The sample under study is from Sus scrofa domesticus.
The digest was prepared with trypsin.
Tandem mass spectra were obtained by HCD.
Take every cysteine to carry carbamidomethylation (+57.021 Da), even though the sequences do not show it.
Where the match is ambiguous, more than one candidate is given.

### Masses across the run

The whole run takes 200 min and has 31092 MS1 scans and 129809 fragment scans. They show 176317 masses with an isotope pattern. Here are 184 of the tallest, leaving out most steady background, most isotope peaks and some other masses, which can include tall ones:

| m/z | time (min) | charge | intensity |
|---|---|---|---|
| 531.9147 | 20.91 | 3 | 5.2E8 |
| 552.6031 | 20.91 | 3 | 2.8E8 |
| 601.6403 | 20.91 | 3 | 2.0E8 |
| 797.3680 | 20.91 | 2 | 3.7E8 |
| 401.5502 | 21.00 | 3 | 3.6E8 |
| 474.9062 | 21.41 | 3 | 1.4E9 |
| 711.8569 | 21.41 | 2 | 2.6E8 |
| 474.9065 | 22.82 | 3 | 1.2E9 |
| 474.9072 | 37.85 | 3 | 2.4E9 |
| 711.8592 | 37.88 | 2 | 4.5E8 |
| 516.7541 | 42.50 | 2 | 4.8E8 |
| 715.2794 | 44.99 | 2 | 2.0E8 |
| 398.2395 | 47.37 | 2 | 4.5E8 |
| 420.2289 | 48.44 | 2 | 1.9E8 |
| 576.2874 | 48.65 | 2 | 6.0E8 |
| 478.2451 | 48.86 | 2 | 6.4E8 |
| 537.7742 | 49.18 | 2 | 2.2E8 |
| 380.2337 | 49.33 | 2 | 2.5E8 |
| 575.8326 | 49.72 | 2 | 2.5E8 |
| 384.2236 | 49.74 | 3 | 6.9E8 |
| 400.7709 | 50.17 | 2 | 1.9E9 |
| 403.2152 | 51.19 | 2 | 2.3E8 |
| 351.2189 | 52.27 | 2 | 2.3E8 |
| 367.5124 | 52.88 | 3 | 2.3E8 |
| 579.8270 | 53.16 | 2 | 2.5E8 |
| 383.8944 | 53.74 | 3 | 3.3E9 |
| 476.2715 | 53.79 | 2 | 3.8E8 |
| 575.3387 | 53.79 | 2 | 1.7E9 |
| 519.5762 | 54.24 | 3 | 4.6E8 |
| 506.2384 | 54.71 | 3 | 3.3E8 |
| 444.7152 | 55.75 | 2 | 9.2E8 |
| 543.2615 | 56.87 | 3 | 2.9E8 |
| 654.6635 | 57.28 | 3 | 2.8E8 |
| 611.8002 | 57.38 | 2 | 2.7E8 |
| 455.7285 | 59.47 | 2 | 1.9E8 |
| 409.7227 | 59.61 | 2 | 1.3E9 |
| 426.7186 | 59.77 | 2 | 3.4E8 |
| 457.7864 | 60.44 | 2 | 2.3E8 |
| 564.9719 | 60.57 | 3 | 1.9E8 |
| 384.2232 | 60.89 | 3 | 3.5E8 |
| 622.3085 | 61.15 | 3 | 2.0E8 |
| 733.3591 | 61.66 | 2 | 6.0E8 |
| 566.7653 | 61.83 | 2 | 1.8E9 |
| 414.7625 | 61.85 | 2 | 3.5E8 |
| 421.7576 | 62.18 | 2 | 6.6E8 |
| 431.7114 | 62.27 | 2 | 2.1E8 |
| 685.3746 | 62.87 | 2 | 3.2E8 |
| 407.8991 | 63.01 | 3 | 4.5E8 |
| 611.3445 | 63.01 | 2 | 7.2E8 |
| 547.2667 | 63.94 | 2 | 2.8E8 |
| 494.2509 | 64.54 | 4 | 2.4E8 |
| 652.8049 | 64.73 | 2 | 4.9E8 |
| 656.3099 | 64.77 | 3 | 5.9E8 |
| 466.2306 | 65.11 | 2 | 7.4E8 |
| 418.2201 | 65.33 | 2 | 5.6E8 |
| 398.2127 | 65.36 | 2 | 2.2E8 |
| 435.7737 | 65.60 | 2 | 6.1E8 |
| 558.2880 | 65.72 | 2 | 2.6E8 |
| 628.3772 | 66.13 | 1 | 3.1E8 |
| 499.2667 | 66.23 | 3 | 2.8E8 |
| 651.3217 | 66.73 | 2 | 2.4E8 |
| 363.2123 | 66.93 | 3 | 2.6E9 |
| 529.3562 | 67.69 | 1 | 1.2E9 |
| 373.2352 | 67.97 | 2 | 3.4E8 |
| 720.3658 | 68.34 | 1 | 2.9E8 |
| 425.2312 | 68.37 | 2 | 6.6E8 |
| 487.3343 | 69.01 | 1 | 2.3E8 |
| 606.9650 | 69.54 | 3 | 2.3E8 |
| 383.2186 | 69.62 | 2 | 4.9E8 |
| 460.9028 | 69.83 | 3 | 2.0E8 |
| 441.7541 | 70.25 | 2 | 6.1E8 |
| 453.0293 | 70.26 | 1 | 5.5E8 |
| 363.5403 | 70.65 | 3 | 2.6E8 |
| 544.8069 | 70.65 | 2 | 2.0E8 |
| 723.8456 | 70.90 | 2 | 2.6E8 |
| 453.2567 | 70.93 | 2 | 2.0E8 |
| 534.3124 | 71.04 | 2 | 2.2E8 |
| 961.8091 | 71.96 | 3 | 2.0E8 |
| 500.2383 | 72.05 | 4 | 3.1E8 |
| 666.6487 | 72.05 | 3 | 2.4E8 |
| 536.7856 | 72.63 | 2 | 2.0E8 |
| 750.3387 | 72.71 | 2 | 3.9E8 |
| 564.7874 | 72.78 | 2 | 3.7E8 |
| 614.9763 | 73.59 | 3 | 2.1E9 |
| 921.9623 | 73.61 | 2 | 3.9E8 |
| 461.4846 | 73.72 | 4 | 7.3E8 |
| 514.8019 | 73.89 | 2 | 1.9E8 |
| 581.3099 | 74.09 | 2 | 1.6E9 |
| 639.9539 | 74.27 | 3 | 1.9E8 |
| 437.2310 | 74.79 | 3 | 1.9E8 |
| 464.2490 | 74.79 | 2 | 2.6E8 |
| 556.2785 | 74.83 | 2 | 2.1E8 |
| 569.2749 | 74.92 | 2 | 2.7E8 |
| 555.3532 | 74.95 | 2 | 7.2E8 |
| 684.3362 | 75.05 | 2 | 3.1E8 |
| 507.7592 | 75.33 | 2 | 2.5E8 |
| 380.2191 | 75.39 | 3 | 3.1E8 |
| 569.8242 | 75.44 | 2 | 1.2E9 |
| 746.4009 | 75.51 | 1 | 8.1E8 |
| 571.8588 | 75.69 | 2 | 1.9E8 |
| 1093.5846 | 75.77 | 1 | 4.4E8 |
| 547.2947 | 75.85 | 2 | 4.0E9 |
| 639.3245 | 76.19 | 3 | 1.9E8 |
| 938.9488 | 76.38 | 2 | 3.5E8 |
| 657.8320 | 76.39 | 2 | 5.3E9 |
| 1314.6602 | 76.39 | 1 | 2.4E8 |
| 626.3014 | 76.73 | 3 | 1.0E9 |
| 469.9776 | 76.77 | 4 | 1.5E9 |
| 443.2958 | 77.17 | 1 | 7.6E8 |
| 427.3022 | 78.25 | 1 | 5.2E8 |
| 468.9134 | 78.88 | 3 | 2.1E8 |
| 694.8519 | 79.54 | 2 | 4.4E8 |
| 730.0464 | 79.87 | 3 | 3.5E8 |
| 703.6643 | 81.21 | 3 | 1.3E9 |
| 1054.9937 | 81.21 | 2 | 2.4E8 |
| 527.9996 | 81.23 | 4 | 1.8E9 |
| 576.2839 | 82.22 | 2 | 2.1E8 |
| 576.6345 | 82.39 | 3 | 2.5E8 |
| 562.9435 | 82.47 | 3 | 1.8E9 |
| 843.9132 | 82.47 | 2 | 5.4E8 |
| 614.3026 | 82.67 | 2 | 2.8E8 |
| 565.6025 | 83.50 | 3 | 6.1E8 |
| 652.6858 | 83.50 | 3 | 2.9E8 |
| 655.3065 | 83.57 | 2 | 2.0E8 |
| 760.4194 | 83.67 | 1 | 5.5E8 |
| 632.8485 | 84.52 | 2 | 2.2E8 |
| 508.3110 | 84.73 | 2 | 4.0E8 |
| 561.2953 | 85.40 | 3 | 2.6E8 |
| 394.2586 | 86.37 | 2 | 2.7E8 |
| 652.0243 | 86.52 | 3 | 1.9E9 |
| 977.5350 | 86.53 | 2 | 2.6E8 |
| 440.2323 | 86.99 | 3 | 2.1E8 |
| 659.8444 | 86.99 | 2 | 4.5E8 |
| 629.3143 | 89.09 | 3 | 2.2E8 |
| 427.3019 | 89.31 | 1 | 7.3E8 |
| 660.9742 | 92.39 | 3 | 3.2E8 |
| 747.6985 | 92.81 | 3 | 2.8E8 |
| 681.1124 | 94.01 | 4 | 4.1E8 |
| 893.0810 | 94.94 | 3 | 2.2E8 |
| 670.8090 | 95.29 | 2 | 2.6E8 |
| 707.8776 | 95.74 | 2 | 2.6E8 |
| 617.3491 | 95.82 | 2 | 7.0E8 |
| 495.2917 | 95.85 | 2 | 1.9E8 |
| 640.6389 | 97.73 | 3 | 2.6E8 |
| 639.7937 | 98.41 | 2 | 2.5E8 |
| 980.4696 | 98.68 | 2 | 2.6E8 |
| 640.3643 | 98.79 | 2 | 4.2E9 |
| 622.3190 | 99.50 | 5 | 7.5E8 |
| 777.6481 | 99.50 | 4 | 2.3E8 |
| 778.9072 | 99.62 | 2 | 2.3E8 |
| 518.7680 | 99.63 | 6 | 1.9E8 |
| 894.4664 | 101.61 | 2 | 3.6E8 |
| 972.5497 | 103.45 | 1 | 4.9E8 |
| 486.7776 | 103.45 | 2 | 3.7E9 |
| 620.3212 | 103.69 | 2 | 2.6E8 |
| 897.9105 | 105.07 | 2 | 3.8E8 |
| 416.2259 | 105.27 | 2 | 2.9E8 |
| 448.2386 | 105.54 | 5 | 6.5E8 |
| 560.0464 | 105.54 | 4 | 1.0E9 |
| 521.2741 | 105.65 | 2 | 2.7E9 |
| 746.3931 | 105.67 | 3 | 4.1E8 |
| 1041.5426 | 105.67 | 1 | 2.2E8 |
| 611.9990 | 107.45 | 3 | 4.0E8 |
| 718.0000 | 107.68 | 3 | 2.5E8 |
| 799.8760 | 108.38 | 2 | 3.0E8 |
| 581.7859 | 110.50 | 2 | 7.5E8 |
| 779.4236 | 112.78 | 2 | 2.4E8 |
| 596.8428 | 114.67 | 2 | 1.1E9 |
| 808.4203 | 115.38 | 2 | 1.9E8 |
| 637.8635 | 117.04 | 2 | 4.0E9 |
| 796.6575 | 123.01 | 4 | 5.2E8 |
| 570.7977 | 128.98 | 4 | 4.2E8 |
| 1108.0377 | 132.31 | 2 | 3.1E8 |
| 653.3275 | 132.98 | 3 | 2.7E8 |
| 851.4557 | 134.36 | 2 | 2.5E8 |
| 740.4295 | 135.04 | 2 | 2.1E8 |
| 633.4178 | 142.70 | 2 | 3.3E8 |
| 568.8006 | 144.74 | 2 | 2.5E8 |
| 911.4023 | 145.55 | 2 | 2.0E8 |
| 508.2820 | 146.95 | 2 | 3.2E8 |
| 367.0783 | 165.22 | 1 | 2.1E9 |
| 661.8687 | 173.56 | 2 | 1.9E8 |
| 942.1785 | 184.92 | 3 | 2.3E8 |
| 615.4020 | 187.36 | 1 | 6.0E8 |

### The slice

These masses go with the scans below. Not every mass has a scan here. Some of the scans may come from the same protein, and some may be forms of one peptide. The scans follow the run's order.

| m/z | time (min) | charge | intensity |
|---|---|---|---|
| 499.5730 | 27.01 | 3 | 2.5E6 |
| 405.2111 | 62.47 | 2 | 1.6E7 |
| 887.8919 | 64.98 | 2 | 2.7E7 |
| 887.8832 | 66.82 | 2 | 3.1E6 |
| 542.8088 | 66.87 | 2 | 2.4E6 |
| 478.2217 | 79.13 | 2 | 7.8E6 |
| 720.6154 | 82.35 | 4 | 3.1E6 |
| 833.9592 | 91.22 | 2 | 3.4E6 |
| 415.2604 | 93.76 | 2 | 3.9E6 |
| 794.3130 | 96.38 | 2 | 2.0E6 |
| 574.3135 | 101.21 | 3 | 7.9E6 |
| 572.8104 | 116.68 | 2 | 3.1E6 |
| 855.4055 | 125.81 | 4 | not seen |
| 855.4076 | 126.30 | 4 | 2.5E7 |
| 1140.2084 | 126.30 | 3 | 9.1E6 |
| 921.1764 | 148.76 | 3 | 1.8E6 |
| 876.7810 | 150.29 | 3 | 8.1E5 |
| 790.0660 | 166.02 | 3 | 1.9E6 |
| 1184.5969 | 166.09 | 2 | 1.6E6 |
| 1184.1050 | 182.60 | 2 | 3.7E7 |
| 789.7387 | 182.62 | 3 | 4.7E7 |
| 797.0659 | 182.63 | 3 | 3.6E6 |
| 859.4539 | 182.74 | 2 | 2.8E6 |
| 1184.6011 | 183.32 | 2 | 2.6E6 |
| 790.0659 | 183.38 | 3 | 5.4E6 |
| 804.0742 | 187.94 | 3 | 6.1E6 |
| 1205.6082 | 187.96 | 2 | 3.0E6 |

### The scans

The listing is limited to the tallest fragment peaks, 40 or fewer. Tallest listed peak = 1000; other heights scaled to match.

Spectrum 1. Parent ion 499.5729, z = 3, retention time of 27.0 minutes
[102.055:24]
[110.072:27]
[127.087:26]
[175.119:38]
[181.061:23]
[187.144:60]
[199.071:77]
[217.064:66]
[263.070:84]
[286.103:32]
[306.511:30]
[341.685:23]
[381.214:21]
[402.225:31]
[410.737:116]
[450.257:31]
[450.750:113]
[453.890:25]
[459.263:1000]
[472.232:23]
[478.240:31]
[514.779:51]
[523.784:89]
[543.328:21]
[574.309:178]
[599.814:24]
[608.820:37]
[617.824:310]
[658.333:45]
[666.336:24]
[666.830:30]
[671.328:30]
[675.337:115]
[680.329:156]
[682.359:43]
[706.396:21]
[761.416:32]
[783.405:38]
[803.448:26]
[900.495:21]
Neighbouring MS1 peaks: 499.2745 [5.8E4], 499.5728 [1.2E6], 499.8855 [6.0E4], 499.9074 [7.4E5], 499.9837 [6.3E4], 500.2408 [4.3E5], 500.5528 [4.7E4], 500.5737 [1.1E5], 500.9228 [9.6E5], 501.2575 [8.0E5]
Proposed peptide: not identified

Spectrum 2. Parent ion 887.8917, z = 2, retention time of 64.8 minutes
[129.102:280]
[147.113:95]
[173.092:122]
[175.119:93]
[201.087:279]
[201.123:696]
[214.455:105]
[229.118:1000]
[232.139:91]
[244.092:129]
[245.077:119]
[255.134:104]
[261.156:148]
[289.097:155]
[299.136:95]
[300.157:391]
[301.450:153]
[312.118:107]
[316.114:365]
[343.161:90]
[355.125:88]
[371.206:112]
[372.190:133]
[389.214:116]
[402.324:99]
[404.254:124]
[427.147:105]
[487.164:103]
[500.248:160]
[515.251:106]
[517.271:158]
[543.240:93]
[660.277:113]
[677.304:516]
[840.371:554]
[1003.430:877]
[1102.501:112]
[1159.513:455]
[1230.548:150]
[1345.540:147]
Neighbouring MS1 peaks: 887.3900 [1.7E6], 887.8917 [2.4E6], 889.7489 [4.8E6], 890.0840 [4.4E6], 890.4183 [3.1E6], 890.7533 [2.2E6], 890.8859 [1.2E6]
Proposed peptide: VEAEDAGVYYCQQNK isolated at M+1 (confidence 0.99)
Source protein: Ig-like domain-containing protein (A0A4X1W4H6)
Fragment ions: 129.102 [y1-H2O+], 147.113 [y1+], 173.092 [int. EA-CO], 201.087 [int. EA], 201.123 [a2+], 229.118 [b2+], 244.092 [int. DAG], 245.077 [int. ED], 261.156 [y2+], 289.097 [int. CQ], 300.157 [b3+], 316.114 [int. AED], 343.161 [int. DAGV], 371.206 [y3-H2O+], 372.190 [y3-NH3+], 389.214 [y3+], 487.164 [int. YYC], 500.248 [y4-NH3+], 517.271 [y4+], 543.240 [y8-NH3++], 660.277 [y5-NH3+], 677.304 [y5+], 840.371 [y6+], 1003.430 [y7+], 1102.501 [y8+], 1159.513 [y9+], 1230.548 [y10+]

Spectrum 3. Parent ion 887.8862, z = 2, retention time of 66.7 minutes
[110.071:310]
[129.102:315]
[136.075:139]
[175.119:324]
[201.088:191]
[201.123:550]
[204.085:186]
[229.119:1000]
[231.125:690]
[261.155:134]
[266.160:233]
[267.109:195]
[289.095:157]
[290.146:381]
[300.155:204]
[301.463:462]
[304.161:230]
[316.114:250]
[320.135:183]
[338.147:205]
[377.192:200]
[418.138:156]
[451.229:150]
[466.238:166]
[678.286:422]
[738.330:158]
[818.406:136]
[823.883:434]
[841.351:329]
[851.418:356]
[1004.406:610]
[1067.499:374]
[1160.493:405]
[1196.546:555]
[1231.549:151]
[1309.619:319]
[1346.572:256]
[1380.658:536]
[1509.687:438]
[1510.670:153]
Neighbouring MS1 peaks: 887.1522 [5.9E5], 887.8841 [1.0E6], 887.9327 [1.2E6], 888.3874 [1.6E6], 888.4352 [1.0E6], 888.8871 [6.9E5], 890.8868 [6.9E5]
Proposed peptide: VEAEDAGVYYCQQ[Deamidated]NK (confidence 0.55) or VEAEDAGVYYCQ[Deamidated]QNK (confidence 0.30) or VEAEDAGVYYCQQN[Deamidated]K (confidence 0.15)
The doubt is over which residue is modified.
Source protein: Ig-like domain-containing protein (A0A4X1W4H6)
Fragment ions, assuming the first: 129.102 [y1-H2O+], 136.075 [Imm-Y], 201.123 [a2+], 229.119 [b2+], 261.155 [y2+], 300.155 [b3+], 316.114 [int. AED], 418.138 [int. CQQ[Deamidated]], 678.286 [y5+], 841.351 [y6+], 1004.406 [y7+], 1160.493 [y9+], 1231.549 [y10+], 1346.572 [y11+]

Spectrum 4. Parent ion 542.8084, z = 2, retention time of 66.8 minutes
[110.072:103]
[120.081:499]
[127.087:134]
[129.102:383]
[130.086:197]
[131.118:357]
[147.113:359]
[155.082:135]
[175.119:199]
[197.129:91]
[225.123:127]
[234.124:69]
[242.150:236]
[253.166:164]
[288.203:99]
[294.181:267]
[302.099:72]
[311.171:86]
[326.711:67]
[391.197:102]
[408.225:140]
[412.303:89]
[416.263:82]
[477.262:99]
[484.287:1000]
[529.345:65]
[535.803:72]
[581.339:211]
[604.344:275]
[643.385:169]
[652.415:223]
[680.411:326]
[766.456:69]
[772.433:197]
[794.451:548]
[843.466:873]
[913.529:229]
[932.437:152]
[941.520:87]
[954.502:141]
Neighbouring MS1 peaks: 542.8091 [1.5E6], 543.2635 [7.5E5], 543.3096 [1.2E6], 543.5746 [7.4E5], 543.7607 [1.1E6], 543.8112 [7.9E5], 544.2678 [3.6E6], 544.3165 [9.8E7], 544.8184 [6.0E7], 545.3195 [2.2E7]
Proposed peptide: LQAENLQIR (confidence 0.99)
Source protein: Arf-GAP domain-containing protein (A0A8D0QCJ0)
Fragment ions: 175.119 [y1+], 225.123 [b2-NH3+], 242.150 [b2+], 288.203 [y2+], 416.263 [y3+], 477.262 [y8-H2O++], 529.345 [y4+], 643.385 [y5+], 772.433 [y6+], 843.466 [y7+], 954.502 [y8-NH3+]

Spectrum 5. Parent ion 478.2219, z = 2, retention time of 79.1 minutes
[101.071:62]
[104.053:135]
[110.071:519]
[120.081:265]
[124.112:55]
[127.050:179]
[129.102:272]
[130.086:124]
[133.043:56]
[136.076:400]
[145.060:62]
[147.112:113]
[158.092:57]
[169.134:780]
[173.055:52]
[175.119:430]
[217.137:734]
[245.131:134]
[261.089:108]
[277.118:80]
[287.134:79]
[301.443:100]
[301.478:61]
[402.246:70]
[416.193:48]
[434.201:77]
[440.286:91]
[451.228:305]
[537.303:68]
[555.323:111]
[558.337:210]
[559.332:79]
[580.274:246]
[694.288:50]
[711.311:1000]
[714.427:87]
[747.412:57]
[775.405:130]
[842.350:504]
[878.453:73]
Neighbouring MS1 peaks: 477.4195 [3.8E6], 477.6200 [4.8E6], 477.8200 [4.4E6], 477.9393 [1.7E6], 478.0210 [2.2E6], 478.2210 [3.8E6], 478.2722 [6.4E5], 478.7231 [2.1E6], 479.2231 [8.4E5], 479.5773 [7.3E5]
Proposed peptide: IMMEFER (confidence 0.99)
Source protein: Charged multivesicular body protein 2A (A0A4X1W957)
Fragment ions: 104.053 [Imm-M], 120.081 [Imm-F], 158.092 [y1-NH3+], 175.119 [y1+], 217.137 [a2+], 245.131 [b2+], 261.089 [int. ME], 277.118 [int. EF], 287.134 [y2-NH3+], 434.201 [y3-NH3+], 451.228 [y3+], 580.274 [y4+], 694.288 [y5-NH3+], 711.311 [y5+], 842.350 [y6+]

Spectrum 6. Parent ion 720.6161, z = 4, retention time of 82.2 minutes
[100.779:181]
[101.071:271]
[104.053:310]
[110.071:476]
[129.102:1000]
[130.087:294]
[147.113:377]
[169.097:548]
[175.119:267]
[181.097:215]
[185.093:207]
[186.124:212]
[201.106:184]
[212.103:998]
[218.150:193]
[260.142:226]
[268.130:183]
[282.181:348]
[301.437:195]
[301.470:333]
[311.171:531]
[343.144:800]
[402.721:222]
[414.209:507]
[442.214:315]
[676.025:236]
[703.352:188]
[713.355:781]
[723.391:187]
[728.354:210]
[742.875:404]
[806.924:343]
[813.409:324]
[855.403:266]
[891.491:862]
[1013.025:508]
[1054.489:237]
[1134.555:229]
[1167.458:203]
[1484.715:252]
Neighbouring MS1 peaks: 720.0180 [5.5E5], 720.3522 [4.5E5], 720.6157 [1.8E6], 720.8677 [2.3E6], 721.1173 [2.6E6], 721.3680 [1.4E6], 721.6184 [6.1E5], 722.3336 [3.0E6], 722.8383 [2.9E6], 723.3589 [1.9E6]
Proposed peptide: MPNVPSTQPAIMKPTEEHPAYTQIAK (confidence 0.90)
Source protein: Secretory carrier-associated membrane protein 1 (SCAMP1, O77735)
Fragment ions: 101.071 [Imm-Q], 104.053 [Imm-M], 110.071 [Imm-H], 129.102 [y1-H2O+], 130.087 [y1-NH3+], 147.113 [y1+], 169.097 [int. PA], 185.093 [int. PS], 201.106 [a2+], 212.103 [int. PN], 218.150 [y2+], 260.142 [int. MK], 282.181 [int. PAI], 311.171 [int. PNV], 343.144 [b3+], 442.214 [b4+], 723.391 [y6+], 742.875 [y13++], 806.924 [y14++], 813.409 [y22+++], 855.403 [b8+], 891.491 [y8+], 1013.025 [y18++], 1484.715 [y13+]

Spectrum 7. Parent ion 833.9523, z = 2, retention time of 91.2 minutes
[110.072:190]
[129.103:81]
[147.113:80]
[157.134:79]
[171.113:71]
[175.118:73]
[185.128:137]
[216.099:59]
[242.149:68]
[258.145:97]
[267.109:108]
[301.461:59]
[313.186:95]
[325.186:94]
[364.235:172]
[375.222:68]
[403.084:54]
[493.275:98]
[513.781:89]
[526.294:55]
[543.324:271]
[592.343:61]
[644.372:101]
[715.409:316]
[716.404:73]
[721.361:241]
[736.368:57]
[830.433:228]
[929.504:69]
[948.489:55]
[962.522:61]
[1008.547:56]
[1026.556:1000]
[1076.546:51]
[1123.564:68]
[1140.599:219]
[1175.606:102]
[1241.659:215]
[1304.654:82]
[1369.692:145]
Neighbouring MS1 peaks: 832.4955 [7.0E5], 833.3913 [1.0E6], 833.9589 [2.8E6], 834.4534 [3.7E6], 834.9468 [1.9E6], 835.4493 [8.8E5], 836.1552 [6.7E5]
Proposed peptide: ALIGATNPVDATPGTIR (confidence 0.90)
Source protein: Nucleoside diphosphate kinase (NME3, A0A4X1VZ23)
Fragment ions: 157.134 [a2+], 171.113 [int. IG], 175.118 [y1+], 185.128 [b2+], 216.099 [int. TN], 242.149 [int. IGA], 513.781 [y10++], 526.294 [y5-NH3+], 543.324 [y5+], 644.372 [y6+], 715.409 [y7+], 830.433 [y8+], 929.504 [y9+], 1008.547 [y10-H2O+], 1026.556 [y10+], 1123.564 [y11-NH3+], 1140.599 [y11+], 1241.659 [y12+], 1369.692 [y14+]
Probable second peptide in the scan: LLHEVQELTTEVEK (2+), giving 147.113 [y1+], 364.235 [b3+], 375.222 [y3+], 493.275 [b4+], 592.343 [b5+], 948.489 [y8+], 962.522 [b8+], 1076.546 [y9+], 1175.606 [y10+], 1304.654 [y11+]

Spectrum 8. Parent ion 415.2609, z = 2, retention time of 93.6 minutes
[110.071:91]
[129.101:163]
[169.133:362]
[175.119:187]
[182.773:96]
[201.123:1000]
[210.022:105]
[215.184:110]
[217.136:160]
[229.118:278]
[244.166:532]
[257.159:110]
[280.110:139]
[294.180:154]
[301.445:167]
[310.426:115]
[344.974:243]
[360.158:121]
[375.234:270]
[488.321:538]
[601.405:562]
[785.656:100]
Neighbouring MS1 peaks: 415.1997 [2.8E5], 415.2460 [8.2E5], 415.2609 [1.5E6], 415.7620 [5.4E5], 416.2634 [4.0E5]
Proposed peptide: DLLLTVR (confidence 0.95)
Source protein: Fibulin-1 (A0A480HZK3)
Fragment ions: 175.119 [y1+], 201.123 [a2+], 229.118 [b2+], 257.159 [y2-NH3+], 375.234 [y3+], 488.321 [y4+], 601.405 [y5+]

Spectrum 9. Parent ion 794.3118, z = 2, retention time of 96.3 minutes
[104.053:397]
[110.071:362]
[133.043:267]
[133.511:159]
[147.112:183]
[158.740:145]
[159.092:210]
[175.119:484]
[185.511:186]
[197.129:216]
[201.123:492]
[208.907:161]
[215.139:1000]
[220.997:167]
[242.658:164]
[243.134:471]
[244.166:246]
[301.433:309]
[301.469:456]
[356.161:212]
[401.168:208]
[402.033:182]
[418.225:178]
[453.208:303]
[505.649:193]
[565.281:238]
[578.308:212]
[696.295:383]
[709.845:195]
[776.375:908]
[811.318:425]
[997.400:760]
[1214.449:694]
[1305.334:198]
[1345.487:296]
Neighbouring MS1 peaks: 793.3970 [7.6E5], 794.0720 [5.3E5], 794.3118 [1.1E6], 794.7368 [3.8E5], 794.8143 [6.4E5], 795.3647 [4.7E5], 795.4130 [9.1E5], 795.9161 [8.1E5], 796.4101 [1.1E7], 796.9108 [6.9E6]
Proposed peptide: ELMGCWDQDYDR (confidence 0.99)
Source protein: Twinfilin actin binding protein 2 (TWF2, A0A5G2Q7I8)
Fragment ions: 104.053 [Imm-M], 133.043 [Imm-C(cam)], 159.092 [Imm-W], 175.119 [y1+], 215.139 [a2+], 243.134 [b2+], 356.161 [b3-H2O+], 453.208 [y3+], 696.295 [y5+], 811.318 [y6+], 997.400 [y7+], 1214.449 [y9+], 1345.487 [y10+]

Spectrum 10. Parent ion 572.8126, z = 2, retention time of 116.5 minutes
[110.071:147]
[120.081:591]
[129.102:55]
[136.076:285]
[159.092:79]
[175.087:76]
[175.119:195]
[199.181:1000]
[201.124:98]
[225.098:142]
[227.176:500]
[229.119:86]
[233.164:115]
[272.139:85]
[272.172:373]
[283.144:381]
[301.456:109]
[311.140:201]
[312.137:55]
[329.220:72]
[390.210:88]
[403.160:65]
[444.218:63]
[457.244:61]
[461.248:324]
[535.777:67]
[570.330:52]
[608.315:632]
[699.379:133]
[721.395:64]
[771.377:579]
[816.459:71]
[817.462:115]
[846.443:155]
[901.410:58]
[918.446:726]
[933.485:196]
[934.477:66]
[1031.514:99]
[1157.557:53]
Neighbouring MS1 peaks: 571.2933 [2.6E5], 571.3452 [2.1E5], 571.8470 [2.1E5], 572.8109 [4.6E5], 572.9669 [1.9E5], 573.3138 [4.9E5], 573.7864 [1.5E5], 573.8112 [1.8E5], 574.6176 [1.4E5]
Proposed peptide: LLFYFATNR (confidence 0.99)
Source protein: a variant or close relative of Ig-like domain-containing protein (A0A4X1W4H6)
Fragment ions: 120.081 [Imm-F], 136.076 [Imm-Y], 175.119 [y1+], 199.181 [a2+], 227.176 [b2+], 272.139 [y2-NH3+], 283.144 [int. FY-CO], 311.140 [int. FY], 390.210 [y3+], 444.218 [y4-NH3+], 461.248 [y4+], 608.315 [y5+], 771.377 [y6+], 901.410 [y7-NH3+], 918.446 [y7+]

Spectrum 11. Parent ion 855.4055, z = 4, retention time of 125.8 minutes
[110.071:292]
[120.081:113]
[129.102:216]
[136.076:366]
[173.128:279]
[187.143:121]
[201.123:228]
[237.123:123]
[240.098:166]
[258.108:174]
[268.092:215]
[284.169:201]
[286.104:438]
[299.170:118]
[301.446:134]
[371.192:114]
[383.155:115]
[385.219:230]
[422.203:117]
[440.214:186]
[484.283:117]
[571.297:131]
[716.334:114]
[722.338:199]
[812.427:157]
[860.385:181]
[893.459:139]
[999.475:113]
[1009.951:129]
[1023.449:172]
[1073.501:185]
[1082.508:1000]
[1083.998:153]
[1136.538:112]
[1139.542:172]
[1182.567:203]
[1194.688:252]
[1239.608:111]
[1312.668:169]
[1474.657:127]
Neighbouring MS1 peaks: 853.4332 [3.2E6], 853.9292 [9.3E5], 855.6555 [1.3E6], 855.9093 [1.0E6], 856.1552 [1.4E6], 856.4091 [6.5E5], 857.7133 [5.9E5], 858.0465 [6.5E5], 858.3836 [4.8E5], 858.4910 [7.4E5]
Proposed peptide: DSTYSLSSTLSLPTSQYLSHNLYSCEVTHK (confidence 0.90)
Source protein: Ig-like domain-containing protein (A0A4X1W4H6)
Fragment ions: 110.071 [Imm-H], 129.102 [y1-H2O+], 136.076 [Imm-Y], 173.128 [int. SL-CO], 201.123 [int. SL], 284.169 [y2+], 286.104 [b3-H2O+], 385.219 [y3+], 484.283 [y4+], 860.385 [y7+], 1023.449 [y8+], 1073.501 [y18-H2O++], 1082.508 [y18++], 1136.538 [y9+], 1182.567 [y20++], 1474.657 [y12+]

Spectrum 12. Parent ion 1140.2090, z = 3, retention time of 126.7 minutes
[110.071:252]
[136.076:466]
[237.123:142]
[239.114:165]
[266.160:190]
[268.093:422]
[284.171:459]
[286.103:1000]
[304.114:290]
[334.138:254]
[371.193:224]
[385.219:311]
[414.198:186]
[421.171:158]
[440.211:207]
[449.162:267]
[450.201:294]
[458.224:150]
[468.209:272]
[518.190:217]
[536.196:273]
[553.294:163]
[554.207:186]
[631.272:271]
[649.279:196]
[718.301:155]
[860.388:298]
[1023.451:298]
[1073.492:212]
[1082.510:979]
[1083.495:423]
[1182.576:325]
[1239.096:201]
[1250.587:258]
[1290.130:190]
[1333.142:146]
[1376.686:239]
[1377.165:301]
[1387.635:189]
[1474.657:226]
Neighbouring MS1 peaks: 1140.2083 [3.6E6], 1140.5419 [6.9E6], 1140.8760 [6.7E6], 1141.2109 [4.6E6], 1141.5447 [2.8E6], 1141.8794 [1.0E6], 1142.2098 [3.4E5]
The same neutral mass as scan 11, in a different charge state. Shared peaks include scan 11's y2+, y3+, y7+, y8+, y12+, y18++ and y20++.
Proposed peptide: DSTYSLSSTLSLPTSQYLSHNLYSCEVTHK (confidence 0.90)
Source protein: Ig-like domain-containing protein (A0A4X1W4H6)
Fragment ions: 110.071 [Imm-H], 136.076 [Imm-Y], 239.114 [int. TH], 266.160 [y2-H2O+], 284.171 [y2+], 286.103 [b3-H2O+], 304.114 [b3+], 385.219 [y3+], 414.198 [int. PTSQ], 449.162 [b4-H2O+], 536.196 [b5-H2O+], 554.207 [b5+], 649.279 [b6-H2O+], 860.388 [y7+], 1023.451 [y8+], 1073.492 [y18-H2O++], 1082.510 [y18++], 1182.576 [y20++], 1239.096 [y21++], 1250.587 [y10+], 1333.142 [y23++], 1387.635 [y11+], 1474.657 [y12+]

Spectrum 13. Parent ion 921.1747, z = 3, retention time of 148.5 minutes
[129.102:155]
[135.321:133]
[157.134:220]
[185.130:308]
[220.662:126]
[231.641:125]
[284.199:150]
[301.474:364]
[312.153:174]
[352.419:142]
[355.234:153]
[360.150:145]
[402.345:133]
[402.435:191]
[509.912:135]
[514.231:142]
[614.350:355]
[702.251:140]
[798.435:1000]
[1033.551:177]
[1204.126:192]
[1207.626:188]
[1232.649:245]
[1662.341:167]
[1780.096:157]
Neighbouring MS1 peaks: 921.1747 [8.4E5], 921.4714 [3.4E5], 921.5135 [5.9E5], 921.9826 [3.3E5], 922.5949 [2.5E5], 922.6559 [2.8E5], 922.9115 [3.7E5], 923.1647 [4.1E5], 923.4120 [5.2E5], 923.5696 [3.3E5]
Proposed peptide: ALLGPMLLDRPLDGVTTSLPSPEQLK (confidence 0.60)
Source protein: Phosphoinositide phospholipase C (PLCD1, A0A8D0VYB7), if the peptide is right
Fragment ions: 129.102 [y1-H2O+], 157.134 [a2+], 185.130 [b2+], 284.199 [int. LLG], 355.234 [b4+], 614.350 [y5+], 798.435 [y7+], 1033.551 [y19++], 1204.126 [y22++], 1232.649 [y23++]

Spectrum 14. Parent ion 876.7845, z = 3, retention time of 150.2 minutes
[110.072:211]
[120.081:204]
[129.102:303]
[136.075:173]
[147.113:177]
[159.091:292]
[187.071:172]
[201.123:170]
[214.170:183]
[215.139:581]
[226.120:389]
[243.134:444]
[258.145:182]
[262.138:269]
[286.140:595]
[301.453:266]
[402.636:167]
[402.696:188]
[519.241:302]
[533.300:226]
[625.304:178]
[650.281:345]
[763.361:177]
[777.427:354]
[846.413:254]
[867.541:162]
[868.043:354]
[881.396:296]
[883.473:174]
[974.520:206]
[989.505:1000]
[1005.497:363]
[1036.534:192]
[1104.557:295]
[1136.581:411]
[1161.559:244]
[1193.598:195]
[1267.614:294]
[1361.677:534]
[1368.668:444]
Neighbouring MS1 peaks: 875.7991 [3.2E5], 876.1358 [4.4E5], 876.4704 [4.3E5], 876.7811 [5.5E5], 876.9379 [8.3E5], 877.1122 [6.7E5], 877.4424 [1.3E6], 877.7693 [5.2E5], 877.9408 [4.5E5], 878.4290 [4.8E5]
Proposed peptide: ELINSELSHFLEEIKEQEVVDK (confidence 0.90)
Source protein: Protein S100-B (S100B, A0A8W4FCZ9)
Fragment ions: 110.072 [Imm-H], 120.081 [Imm-F], 129.102 [y1-H2O+], 147.113 [y1+], 215.139 [a2+], 243.134 [b2+], 262.138 [y2+], 846.413 [y7+], 974.520 [y8+], 1005.497 [b9-H2O+], 1036.534 [y17++], 1193.598 [y20++]
Probable second peptide in the scan: VGEVTYVELLMDAEGK (2+), giving 286.140 [b3+], 519.241 [y5+], 650.281 [y6+], 763.361 [y7+], 1104.557 [y10+], 1368.668 [y12+]

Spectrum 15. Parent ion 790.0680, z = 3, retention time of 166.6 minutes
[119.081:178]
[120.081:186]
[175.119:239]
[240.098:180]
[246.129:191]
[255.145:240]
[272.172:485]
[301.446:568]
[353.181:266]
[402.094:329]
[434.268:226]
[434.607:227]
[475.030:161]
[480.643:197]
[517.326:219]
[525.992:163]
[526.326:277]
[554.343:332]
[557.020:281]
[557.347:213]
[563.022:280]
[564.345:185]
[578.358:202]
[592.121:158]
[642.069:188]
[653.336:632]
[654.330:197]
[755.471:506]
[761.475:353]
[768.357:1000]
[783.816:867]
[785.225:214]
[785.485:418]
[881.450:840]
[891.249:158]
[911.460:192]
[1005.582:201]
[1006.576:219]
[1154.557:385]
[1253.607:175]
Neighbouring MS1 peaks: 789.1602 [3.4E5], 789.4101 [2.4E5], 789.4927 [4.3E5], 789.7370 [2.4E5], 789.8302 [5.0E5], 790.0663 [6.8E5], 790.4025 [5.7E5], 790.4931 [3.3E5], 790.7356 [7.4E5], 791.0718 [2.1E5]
Proposed peptide: EQLETQTVSVVCLLN[Deamidated]SFFPR (confidence 0.90)
Source protein: Ig-like domain-containing protein (A0A4X1W4H6)
Fragment ions: 120.081 [Imm-F], 175.119 [y1+], 240.098 [b2-H2O+], 255.145 [y2-NH3+], 272.172 [y2+], 353.181 [b3-H2O+], 653.336 [y5+], 768.357 [y6+], 881.450 [y7+], 911.460 [b8-H2O+], 1154.557 [y9+]

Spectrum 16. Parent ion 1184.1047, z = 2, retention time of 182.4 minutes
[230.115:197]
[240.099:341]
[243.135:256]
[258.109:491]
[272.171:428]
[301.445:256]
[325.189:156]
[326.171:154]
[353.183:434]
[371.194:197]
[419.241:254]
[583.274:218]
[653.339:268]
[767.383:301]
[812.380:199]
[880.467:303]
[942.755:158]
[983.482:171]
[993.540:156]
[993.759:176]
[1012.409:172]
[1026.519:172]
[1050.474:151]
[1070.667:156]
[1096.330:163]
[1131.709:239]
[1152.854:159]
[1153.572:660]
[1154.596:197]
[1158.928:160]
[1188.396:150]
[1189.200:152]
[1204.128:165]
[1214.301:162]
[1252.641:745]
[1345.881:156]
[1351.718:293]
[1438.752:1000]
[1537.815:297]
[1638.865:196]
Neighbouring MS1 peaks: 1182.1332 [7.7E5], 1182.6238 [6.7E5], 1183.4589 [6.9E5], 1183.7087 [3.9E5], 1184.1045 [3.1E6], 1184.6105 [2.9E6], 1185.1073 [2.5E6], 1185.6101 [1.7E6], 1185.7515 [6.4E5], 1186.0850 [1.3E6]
Compared with scan 15, this peptide measures about 0.99 Da lighter. Recurring here: that scan's y2+ and y5+. Shifted by that mass: scan 15's y6+ to 767.383, y7+ to 880.467, y9+ to 1153.572.
Proposed peptide: EQLETQTVSVVCLLNSFFPR (confidence 0.99)
Source protein: Ig-like domain-containing protein (A0A4X1W4H6)
Fragment ions: 230.115 [a2+], 240.099 [b2-H2O+], 243.135 [int. LE], 258.109 [b2+], 272.171 [y2+], 353.183 [b3-H2O+], 371.194 [b3+], 419.241 [y3+], 583.274 [b5-H2O+], 653.339 [y5+], 767.383 [y6+], 812.380 [b7-H2O+], 880.467 [y7+], 993.540 [y8+], 1153.572 [y9+], 1252.641 [y10+], 1351.718 [y11+], 1438.752 [y12+], 1537.815 [y13+], 1638.865 [y14+]

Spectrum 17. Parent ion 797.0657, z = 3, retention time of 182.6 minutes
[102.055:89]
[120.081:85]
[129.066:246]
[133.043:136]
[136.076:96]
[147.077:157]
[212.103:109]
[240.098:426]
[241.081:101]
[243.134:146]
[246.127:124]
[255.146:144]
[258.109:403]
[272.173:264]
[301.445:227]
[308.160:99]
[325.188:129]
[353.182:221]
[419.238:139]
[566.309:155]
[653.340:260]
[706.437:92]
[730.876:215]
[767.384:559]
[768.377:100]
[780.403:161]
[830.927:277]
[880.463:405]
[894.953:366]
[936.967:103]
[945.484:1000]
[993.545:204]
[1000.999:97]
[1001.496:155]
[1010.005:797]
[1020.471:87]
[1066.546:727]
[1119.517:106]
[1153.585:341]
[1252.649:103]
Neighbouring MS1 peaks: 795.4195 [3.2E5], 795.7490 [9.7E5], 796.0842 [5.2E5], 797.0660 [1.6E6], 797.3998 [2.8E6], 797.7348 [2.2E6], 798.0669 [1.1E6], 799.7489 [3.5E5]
Proposed peptide: unassigned

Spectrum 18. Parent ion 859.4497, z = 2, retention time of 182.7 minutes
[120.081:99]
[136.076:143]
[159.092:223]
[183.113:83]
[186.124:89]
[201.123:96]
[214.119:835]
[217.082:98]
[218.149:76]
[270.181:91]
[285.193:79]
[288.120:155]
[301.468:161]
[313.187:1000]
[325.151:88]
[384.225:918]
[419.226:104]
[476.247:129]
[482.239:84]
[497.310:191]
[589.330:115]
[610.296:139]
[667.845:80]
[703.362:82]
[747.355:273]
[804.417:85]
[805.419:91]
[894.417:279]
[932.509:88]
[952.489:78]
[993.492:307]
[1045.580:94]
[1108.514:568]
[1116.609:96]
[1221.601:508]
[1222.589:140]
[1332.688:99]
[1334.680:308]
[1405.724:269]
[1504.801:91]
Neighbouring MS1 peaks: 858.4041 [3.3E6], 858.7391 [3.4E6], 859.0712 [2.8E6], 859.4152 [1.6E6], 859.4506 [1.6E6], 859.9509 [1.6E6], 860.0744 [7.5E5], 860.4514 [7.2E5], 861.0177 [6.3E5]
Proposed peptide: [Carbamyl]-AVVALIDVFHQYSGR (confidence 0.85)
Source protein: Protein S100-B (S100B, A0A8W4FCZ9)
Fragment ions: 120.081 [Imm-F], 136.076 [Imm-Y], 186.124 [a2+], 214.119 [b2+], 270.181 [int. VVA], 285.193 [a3+], 313.187 [b3+], 384.225 [b4+], 482.239 [y4+], 497.310 [b5+], 610.296 [y5+], 667.845 [y11++], 703.362 [y12++], 747.355 [y6+], 894.417 [y7+], 993.492 [y8+], 1108.514 [y9+], 1221.601 [y10+], 1334.680 [y11+], 1405.724 [y12+], 1504.801 [y13+]

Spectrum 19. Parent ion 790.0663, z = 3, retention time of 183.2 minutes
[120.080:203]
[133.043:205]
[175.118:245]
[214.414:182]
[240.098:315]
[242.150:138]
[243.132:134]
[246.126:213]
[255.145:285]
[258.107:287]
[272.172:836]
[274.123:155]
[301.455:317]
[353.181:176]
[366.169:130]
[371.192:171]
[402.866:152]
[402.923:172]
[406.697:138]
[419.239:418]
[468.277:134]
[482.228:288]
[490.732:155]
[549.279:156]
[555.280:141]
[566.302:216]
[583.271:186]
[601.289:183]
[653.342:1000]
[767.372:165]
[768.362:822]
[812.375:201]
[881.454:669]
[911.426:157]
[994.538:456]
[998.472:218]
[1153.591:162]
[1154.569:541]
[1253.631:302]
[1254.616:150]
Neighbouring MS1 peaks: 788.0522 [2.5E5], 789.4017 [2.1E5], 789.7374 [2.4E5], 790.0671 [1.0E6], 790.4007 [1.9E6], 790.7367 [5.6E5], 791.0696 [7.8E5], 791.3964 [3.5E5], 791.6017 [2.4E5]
The same precursor as scan 15, but 17 min later. The peaks in common include scan 15's y1+, y2+, y5+, y6+, y7+ and y9+.
Proposed peptide: EQLETQTVSVVCLLN[Deamidated]SFFPR (confidence 0.99)
Source protein: Ig-like domain-containing protein (A0A4X1W4H6)
Fragment ions: 120.080 [Imm-F], 133.043 [Imm-C(cam)], 175.118 [y1+], 240.098 [b2-H2O+], 242.150 [int. QL], 243.132 [int. LE], 246.126 [int. CL-CO], 255.145 [y2-NH3+], 258.107 [b2+], 272.172 [y2+], 274.123 [int. CL], 353.181 [b3-H2O+], 371.192 [b3+], 419.239 [y3+], 482.228 [b4-H2O+], 549.279 [y4-NH3+], 566.302 [y4+], 583.271 [b5-H2O+], 601.289 [b5+], 653.342 [y5+], 768.362 [y6+], 812.375 [b7-H2O+], 881.454 [y7+], 994.538 [y8+], 998.472 [b9-H2O+], 1154.569 [y9+], 1253.631 [y10+]

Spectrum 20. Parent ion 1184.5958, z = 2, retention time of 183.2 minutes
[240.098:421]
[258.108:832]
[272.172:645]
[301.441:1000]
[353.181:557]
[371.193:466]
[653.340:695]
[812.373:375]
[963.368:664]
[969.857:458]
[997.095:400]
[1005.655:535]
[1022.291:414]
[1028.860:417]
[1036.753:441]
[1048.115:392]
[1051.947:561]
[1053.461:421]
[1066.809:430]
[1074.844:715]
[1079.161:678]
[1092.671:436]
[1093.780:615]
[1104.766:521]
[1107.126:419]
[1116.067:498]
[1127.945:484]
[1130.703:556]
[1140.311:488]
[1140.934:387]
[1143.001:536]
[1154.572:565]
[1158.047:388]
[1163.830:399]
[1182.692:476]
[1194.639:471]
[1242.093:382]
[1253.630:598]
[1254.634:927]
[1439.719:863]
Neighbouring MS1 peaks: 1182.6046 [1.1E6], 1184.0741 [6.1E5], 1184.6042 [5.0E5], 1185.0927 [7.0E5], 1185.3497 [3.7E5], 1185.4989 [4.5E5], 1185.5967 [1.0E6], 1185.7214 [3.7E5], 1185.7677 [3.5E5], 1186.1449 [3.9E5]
Same neutral mass as scan 19, in a different charge state and at about the same time. Shared peaks include that scan's b2+, b3+, y2+, y5+, y9+ and y10+.
Proposed peptide: EQLETQTVSVVCLLN[Deamidated]SFFPR (confidence 0.90)
Source protein: Ig-like domain-containing protein (A0A4X1W4H6)
Fragment ions: 240.098 [b2-H2O+], 258.108 [b2+], 272.172 [y2+], 353.181 [b3-H2O+], 371.193 [b3+], 653.340 [y5+], 812.373 [b7-H2O+], 1154.572 [y9+], 1253.630 [y10+], 1439.719 [y12+]

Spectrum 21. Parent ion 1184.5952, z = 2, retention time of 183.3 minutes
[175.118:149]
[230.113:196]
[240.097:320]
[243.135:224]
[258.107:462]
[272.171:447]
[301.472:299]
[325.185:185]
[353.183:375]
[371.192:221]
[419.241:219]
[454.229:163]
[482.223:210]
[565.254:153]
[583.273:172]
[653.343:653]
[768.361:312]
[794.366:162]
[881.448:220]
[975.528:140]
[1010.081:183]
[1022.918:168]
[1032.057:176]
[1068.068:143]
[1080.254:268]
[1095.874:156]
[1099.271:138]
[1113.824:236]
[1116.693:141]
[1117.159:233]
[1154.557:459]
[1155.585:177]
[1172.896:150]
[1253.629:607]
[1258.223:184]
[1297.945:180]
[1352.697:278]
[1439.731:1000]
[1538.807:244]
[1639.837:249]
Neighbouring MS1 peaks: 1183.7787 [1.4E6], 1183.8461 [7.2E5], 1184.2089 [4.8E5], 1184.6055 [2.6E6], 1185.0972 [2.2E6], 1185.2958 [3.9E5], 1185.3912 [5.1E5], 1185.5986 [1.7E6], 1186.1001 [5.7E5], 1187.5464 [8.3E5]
The same precursor as scan 20 and at about the same time. Shared peaks include that scan's b2+, b3+, y2+, y5+, y9+, y10+ and y12+.
Proposed peptide: EQLETQTVSVVCLLN[Deamidated]SFFPR (confidence 0.99)
Source protein: Ig-like domain-containing protein (A0A4X1W4H6)
Fragment ions: 175.118 [y1+], 230.113 [a2+], 240.097 [b2-H2O+], 243.135 [int. LE], 258.107 [b2+], 272.171 [y2+], 353.183 [b3-H2O+], 371.192 [b3+], 419.241 [y3+], 482.223 [b4-H2O+], 583.273 [b5-H2O+], 653.343 [y5+], 768.361 [y6+], 881.448 [y7+], 1154.557 [y9+], 1253.629 [y10+], 1352.697 [y11+], 1439.731 [y12+], 1538.807 [y13+], 1639.837 [y14+]

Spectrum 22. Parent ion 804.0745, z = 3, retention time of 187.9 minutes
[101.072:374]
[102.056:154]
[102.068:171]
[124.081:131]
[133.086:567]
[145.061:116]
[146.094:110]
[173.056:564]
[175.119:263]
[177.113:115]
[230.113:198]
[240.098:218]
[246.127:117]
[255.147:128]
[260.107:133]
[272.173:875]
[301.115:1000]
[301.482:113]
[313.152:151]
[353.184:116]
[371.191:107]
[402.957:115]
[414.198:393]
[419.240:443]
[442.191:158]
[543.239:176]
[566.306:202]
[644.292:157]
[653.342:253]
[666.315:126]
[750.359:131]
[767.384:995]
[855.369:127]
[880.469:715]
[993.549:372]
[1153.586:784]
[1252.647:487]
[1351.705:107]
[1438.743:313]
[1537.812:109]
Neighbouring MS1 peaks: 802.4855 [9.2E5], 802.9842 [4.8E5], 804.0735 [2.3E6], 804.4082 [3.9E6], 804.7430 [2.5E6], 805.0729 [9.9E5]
Compared with scan 16, the neutral mass is about 43.01 Da heavier. Recurring here: that scan's y6+, y7+, y8+, y9+, y10+, y11+, y12+ and y13+. Shifted by that mass: that scan's b2+ to 301.115, b3+ to 414.198.
Proposed peptide: [Carbamyl]-EQLETQTVSVVCLLNSFFPR (confidence 0.90)
Source protein: Ig-like domain-containing protein (A0A4X1W4H6)
Fragment ions: 101.072 [Imm-Q], 102.056 [Imm-E], 145.061 [a1+], 173.056 [b1+], 175.119 [y1+], 230.113 [int. TQ], 255.147 [y2-NH3+], 260.107 [int. VC], 272.173 [y2+], 301.115 [b2+], 353.184 [int. QLE-H2O], 371.191 [int. QLE], 414.198 [b3+], 419.240 [y3+], 543.239 [b4+], 566.306 [y4+], 644.292 [b5+], 653.342 [y5+], 750.359 [y6-NH3+], 767.384 [y6+], 855.369 [b7-H2O+], 880.469 [y7+], 993.549 [y8+], 1153.586 [y9+], 1252.647 [y10+], 1351.705 [y11+], 1438.743 [y12+], 1537.812 [y13+]

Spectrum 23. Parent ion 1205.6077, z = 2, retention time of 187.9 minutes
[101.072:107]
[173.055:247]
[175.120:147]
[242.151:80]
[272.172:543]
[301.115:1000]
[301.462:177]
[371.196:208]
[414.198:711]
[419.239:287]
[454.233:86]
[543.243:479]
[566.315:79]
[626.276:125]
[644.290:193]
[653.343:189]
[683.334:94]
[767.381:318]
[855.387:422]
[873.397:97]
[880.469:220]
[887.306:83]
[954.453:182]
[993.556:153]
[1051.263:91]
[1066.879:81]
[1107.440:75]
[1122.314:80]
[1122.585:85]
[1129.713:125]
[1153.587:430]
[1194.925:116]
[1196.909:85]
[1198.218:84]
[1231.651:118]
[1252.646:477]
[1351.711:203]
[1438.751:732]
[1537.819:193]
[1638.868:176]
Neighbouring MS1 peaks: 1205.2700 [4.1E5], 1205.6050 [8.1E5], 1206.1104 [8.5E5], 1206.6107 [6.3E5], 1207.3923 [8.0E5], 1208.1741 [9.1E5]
Same neutral mass as scan 22, in a different charge state and at about the same time. The peaks in common include that scan's y6+, y7+, y8+, y9+, y10+, y11+, y12+ and y13+.
Proposed peptide: [Carbamyl]-EQLETQTVSVVCLLNSFFPR (confidence 0.90)
Source protein: Ig-like domain-containing protein (A0A4X1W4H6)
Fragment ions: 101.072 [Imm-Q], 173.055 [b1+], 175.120 [y1+], 242.151 [int. QL], 272.172 [y2+], 301.115 [b2+], 371.196 [int. QLE], 414.198 [b3+], 419.239 [y3+], 543.243 [b4+], 566.315 [y4+], 626.276 [b5-H2O+], 644.290 [b5+], 653.343 [y5+], 767.381 [y6+], 855.387 [b7-H2O+], 873.397 [b7+], 880.469 [y7+], 954.453 [b8-H2O+], 993.556 [y8+], 1153.587 [y9+], 1252.646 [y10+], 1351.711 [y11+], 1438.751 [y12+], 1537.819 [y13+], 1638.868 [y14+]

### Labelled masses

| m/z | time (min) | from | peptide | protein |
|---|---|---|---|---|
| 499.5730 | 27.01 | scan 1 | unlabelled | - |
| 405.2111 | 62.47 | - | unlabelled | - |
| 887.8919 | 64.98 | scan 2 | VEAEDAGVYYCQQNK isolated at M+1 | Ig-like domain-containing protein (A0A4X1W4H6) |
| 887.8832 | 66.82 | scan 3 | VEAEDAGVYYCQQ[Deamidated]NK (site uncertain) | Ig-like domain-containing protein (A0A4X1W4H6) |
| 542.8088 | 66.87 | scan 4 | LQAENLQIR | Arf-GAP domain-containing protein (A0A8D0QCJ0) |
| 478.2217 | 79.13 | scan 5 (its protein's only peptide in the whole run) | IMMEFER | Charged multivesicular body protein 2A (A0A4X1W957) (rests on one peptide) |
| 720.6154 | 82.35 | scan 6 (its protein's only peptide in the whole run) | MPNVPSTQPAIMKPTEEHPAYTQIAK | SCAMP1 (rests on one peptide) |
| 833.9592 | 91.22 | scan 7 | ALIGATNPVDATPGTIR | NME3 |
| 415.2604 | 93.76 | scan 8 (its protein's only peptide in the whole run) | DLLLTVR | Fibulin-1 (A0A480HZK3) (rests on one peptide) |
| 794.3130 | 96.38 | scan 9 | ELMGCWDQDYDR | TWF2 |
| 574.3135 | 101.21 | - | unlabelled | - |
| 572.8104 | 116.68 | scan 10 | LLFYFATNR | a variant or close relative of Ig-like domain-containing protein (A0A4X1W4H6) |
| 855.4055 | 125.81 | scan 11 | DSTYSLSSTLSLPTSQYLSHNLYSCEVTHK | Ig-like domain-containing protein (A0A4X1W4H6) |
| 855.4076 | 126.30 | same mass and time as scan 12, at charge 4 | DSTYSLSSTLSLPTSQYLSHNLYSCEVTHK | Ig-like domain-containing protein (A0A4X1W4H6) |
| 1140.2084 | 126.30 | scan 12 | DSTYSLSSTLSLPTSQYLSHNLYSCEVTHK | Ig-like domain-containing protein (A0A4X1W4H6) |
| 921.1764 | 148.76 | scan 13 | ALLGPMLLDRPLDGVTTSLPSPEQLK (uncertain) | PLCD1, if the peptide is right |
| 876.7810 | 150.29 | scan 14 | ELINSELSHFLEEIKEQEVVDK | S100B |
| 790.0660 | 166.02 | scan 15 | EQLETQTVSVVCLLN[Deamidated]SFFPR | Ig-like domain-containing protein (A0A4X1W4H6) |
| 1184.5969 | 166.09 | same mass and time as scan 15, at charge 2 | EQLETQTVSVVCLLN[Deamidated]SFFPR | Ig-like domain-containing protein (A0A4X1W4H6) |
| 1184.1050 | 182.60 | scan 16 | EQLETQTVSVVCLLNSFFPR | Ig-like domain-containing protein (A0A4X1W4H6) |
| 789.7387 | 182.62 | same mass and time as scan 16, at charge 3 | EQLETQTVSVVCLLNSFFPR | Ig-like domain-containing protein (A0A4X1W4H6) |
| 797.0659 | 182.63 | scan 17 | unlabelled | - |
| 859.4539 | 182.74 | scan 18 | [Carbamyl]-AVVALIDVFHQYSGR | S100B |
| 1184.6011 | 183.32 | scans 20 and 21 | EQLETQTVSVVCLLN[Deamidated]SFFPR | Ig-like domain-containing protein (A0A4X1W4H6) |
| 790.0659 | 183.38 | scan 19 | EQLETQTVSVVCLLN[Deamidated]SFFPR | Ig-like domain-containing protein (A0A4X1W4H6) |
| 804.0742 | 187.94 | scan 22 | [Carbamyl]-EQLETQTVSVVCLLNSFFPR | Ig-like domain-containing protein (A0A4X1W4H6) |
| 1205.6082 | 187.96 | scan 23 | [Carbamyl]-EQLETQTVSVVCLLNSFFPR | Ig-like domain-containing protein (A0A4X1W4H6) |

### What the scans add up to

- Scans 2, 3, 10, 11, 12, 15, 16, 19, 20, 21, 22 and 23: 4 peptides of Ig-like domain-containing protein (A0A4X1W4H6) or of its close relatives.
- Scans 14 and 18: 2 peptides of Protein S100-B (S100B, A0A8W4FCZ9). These scans cover residues 66-80 and 94-115 of its 151 residues.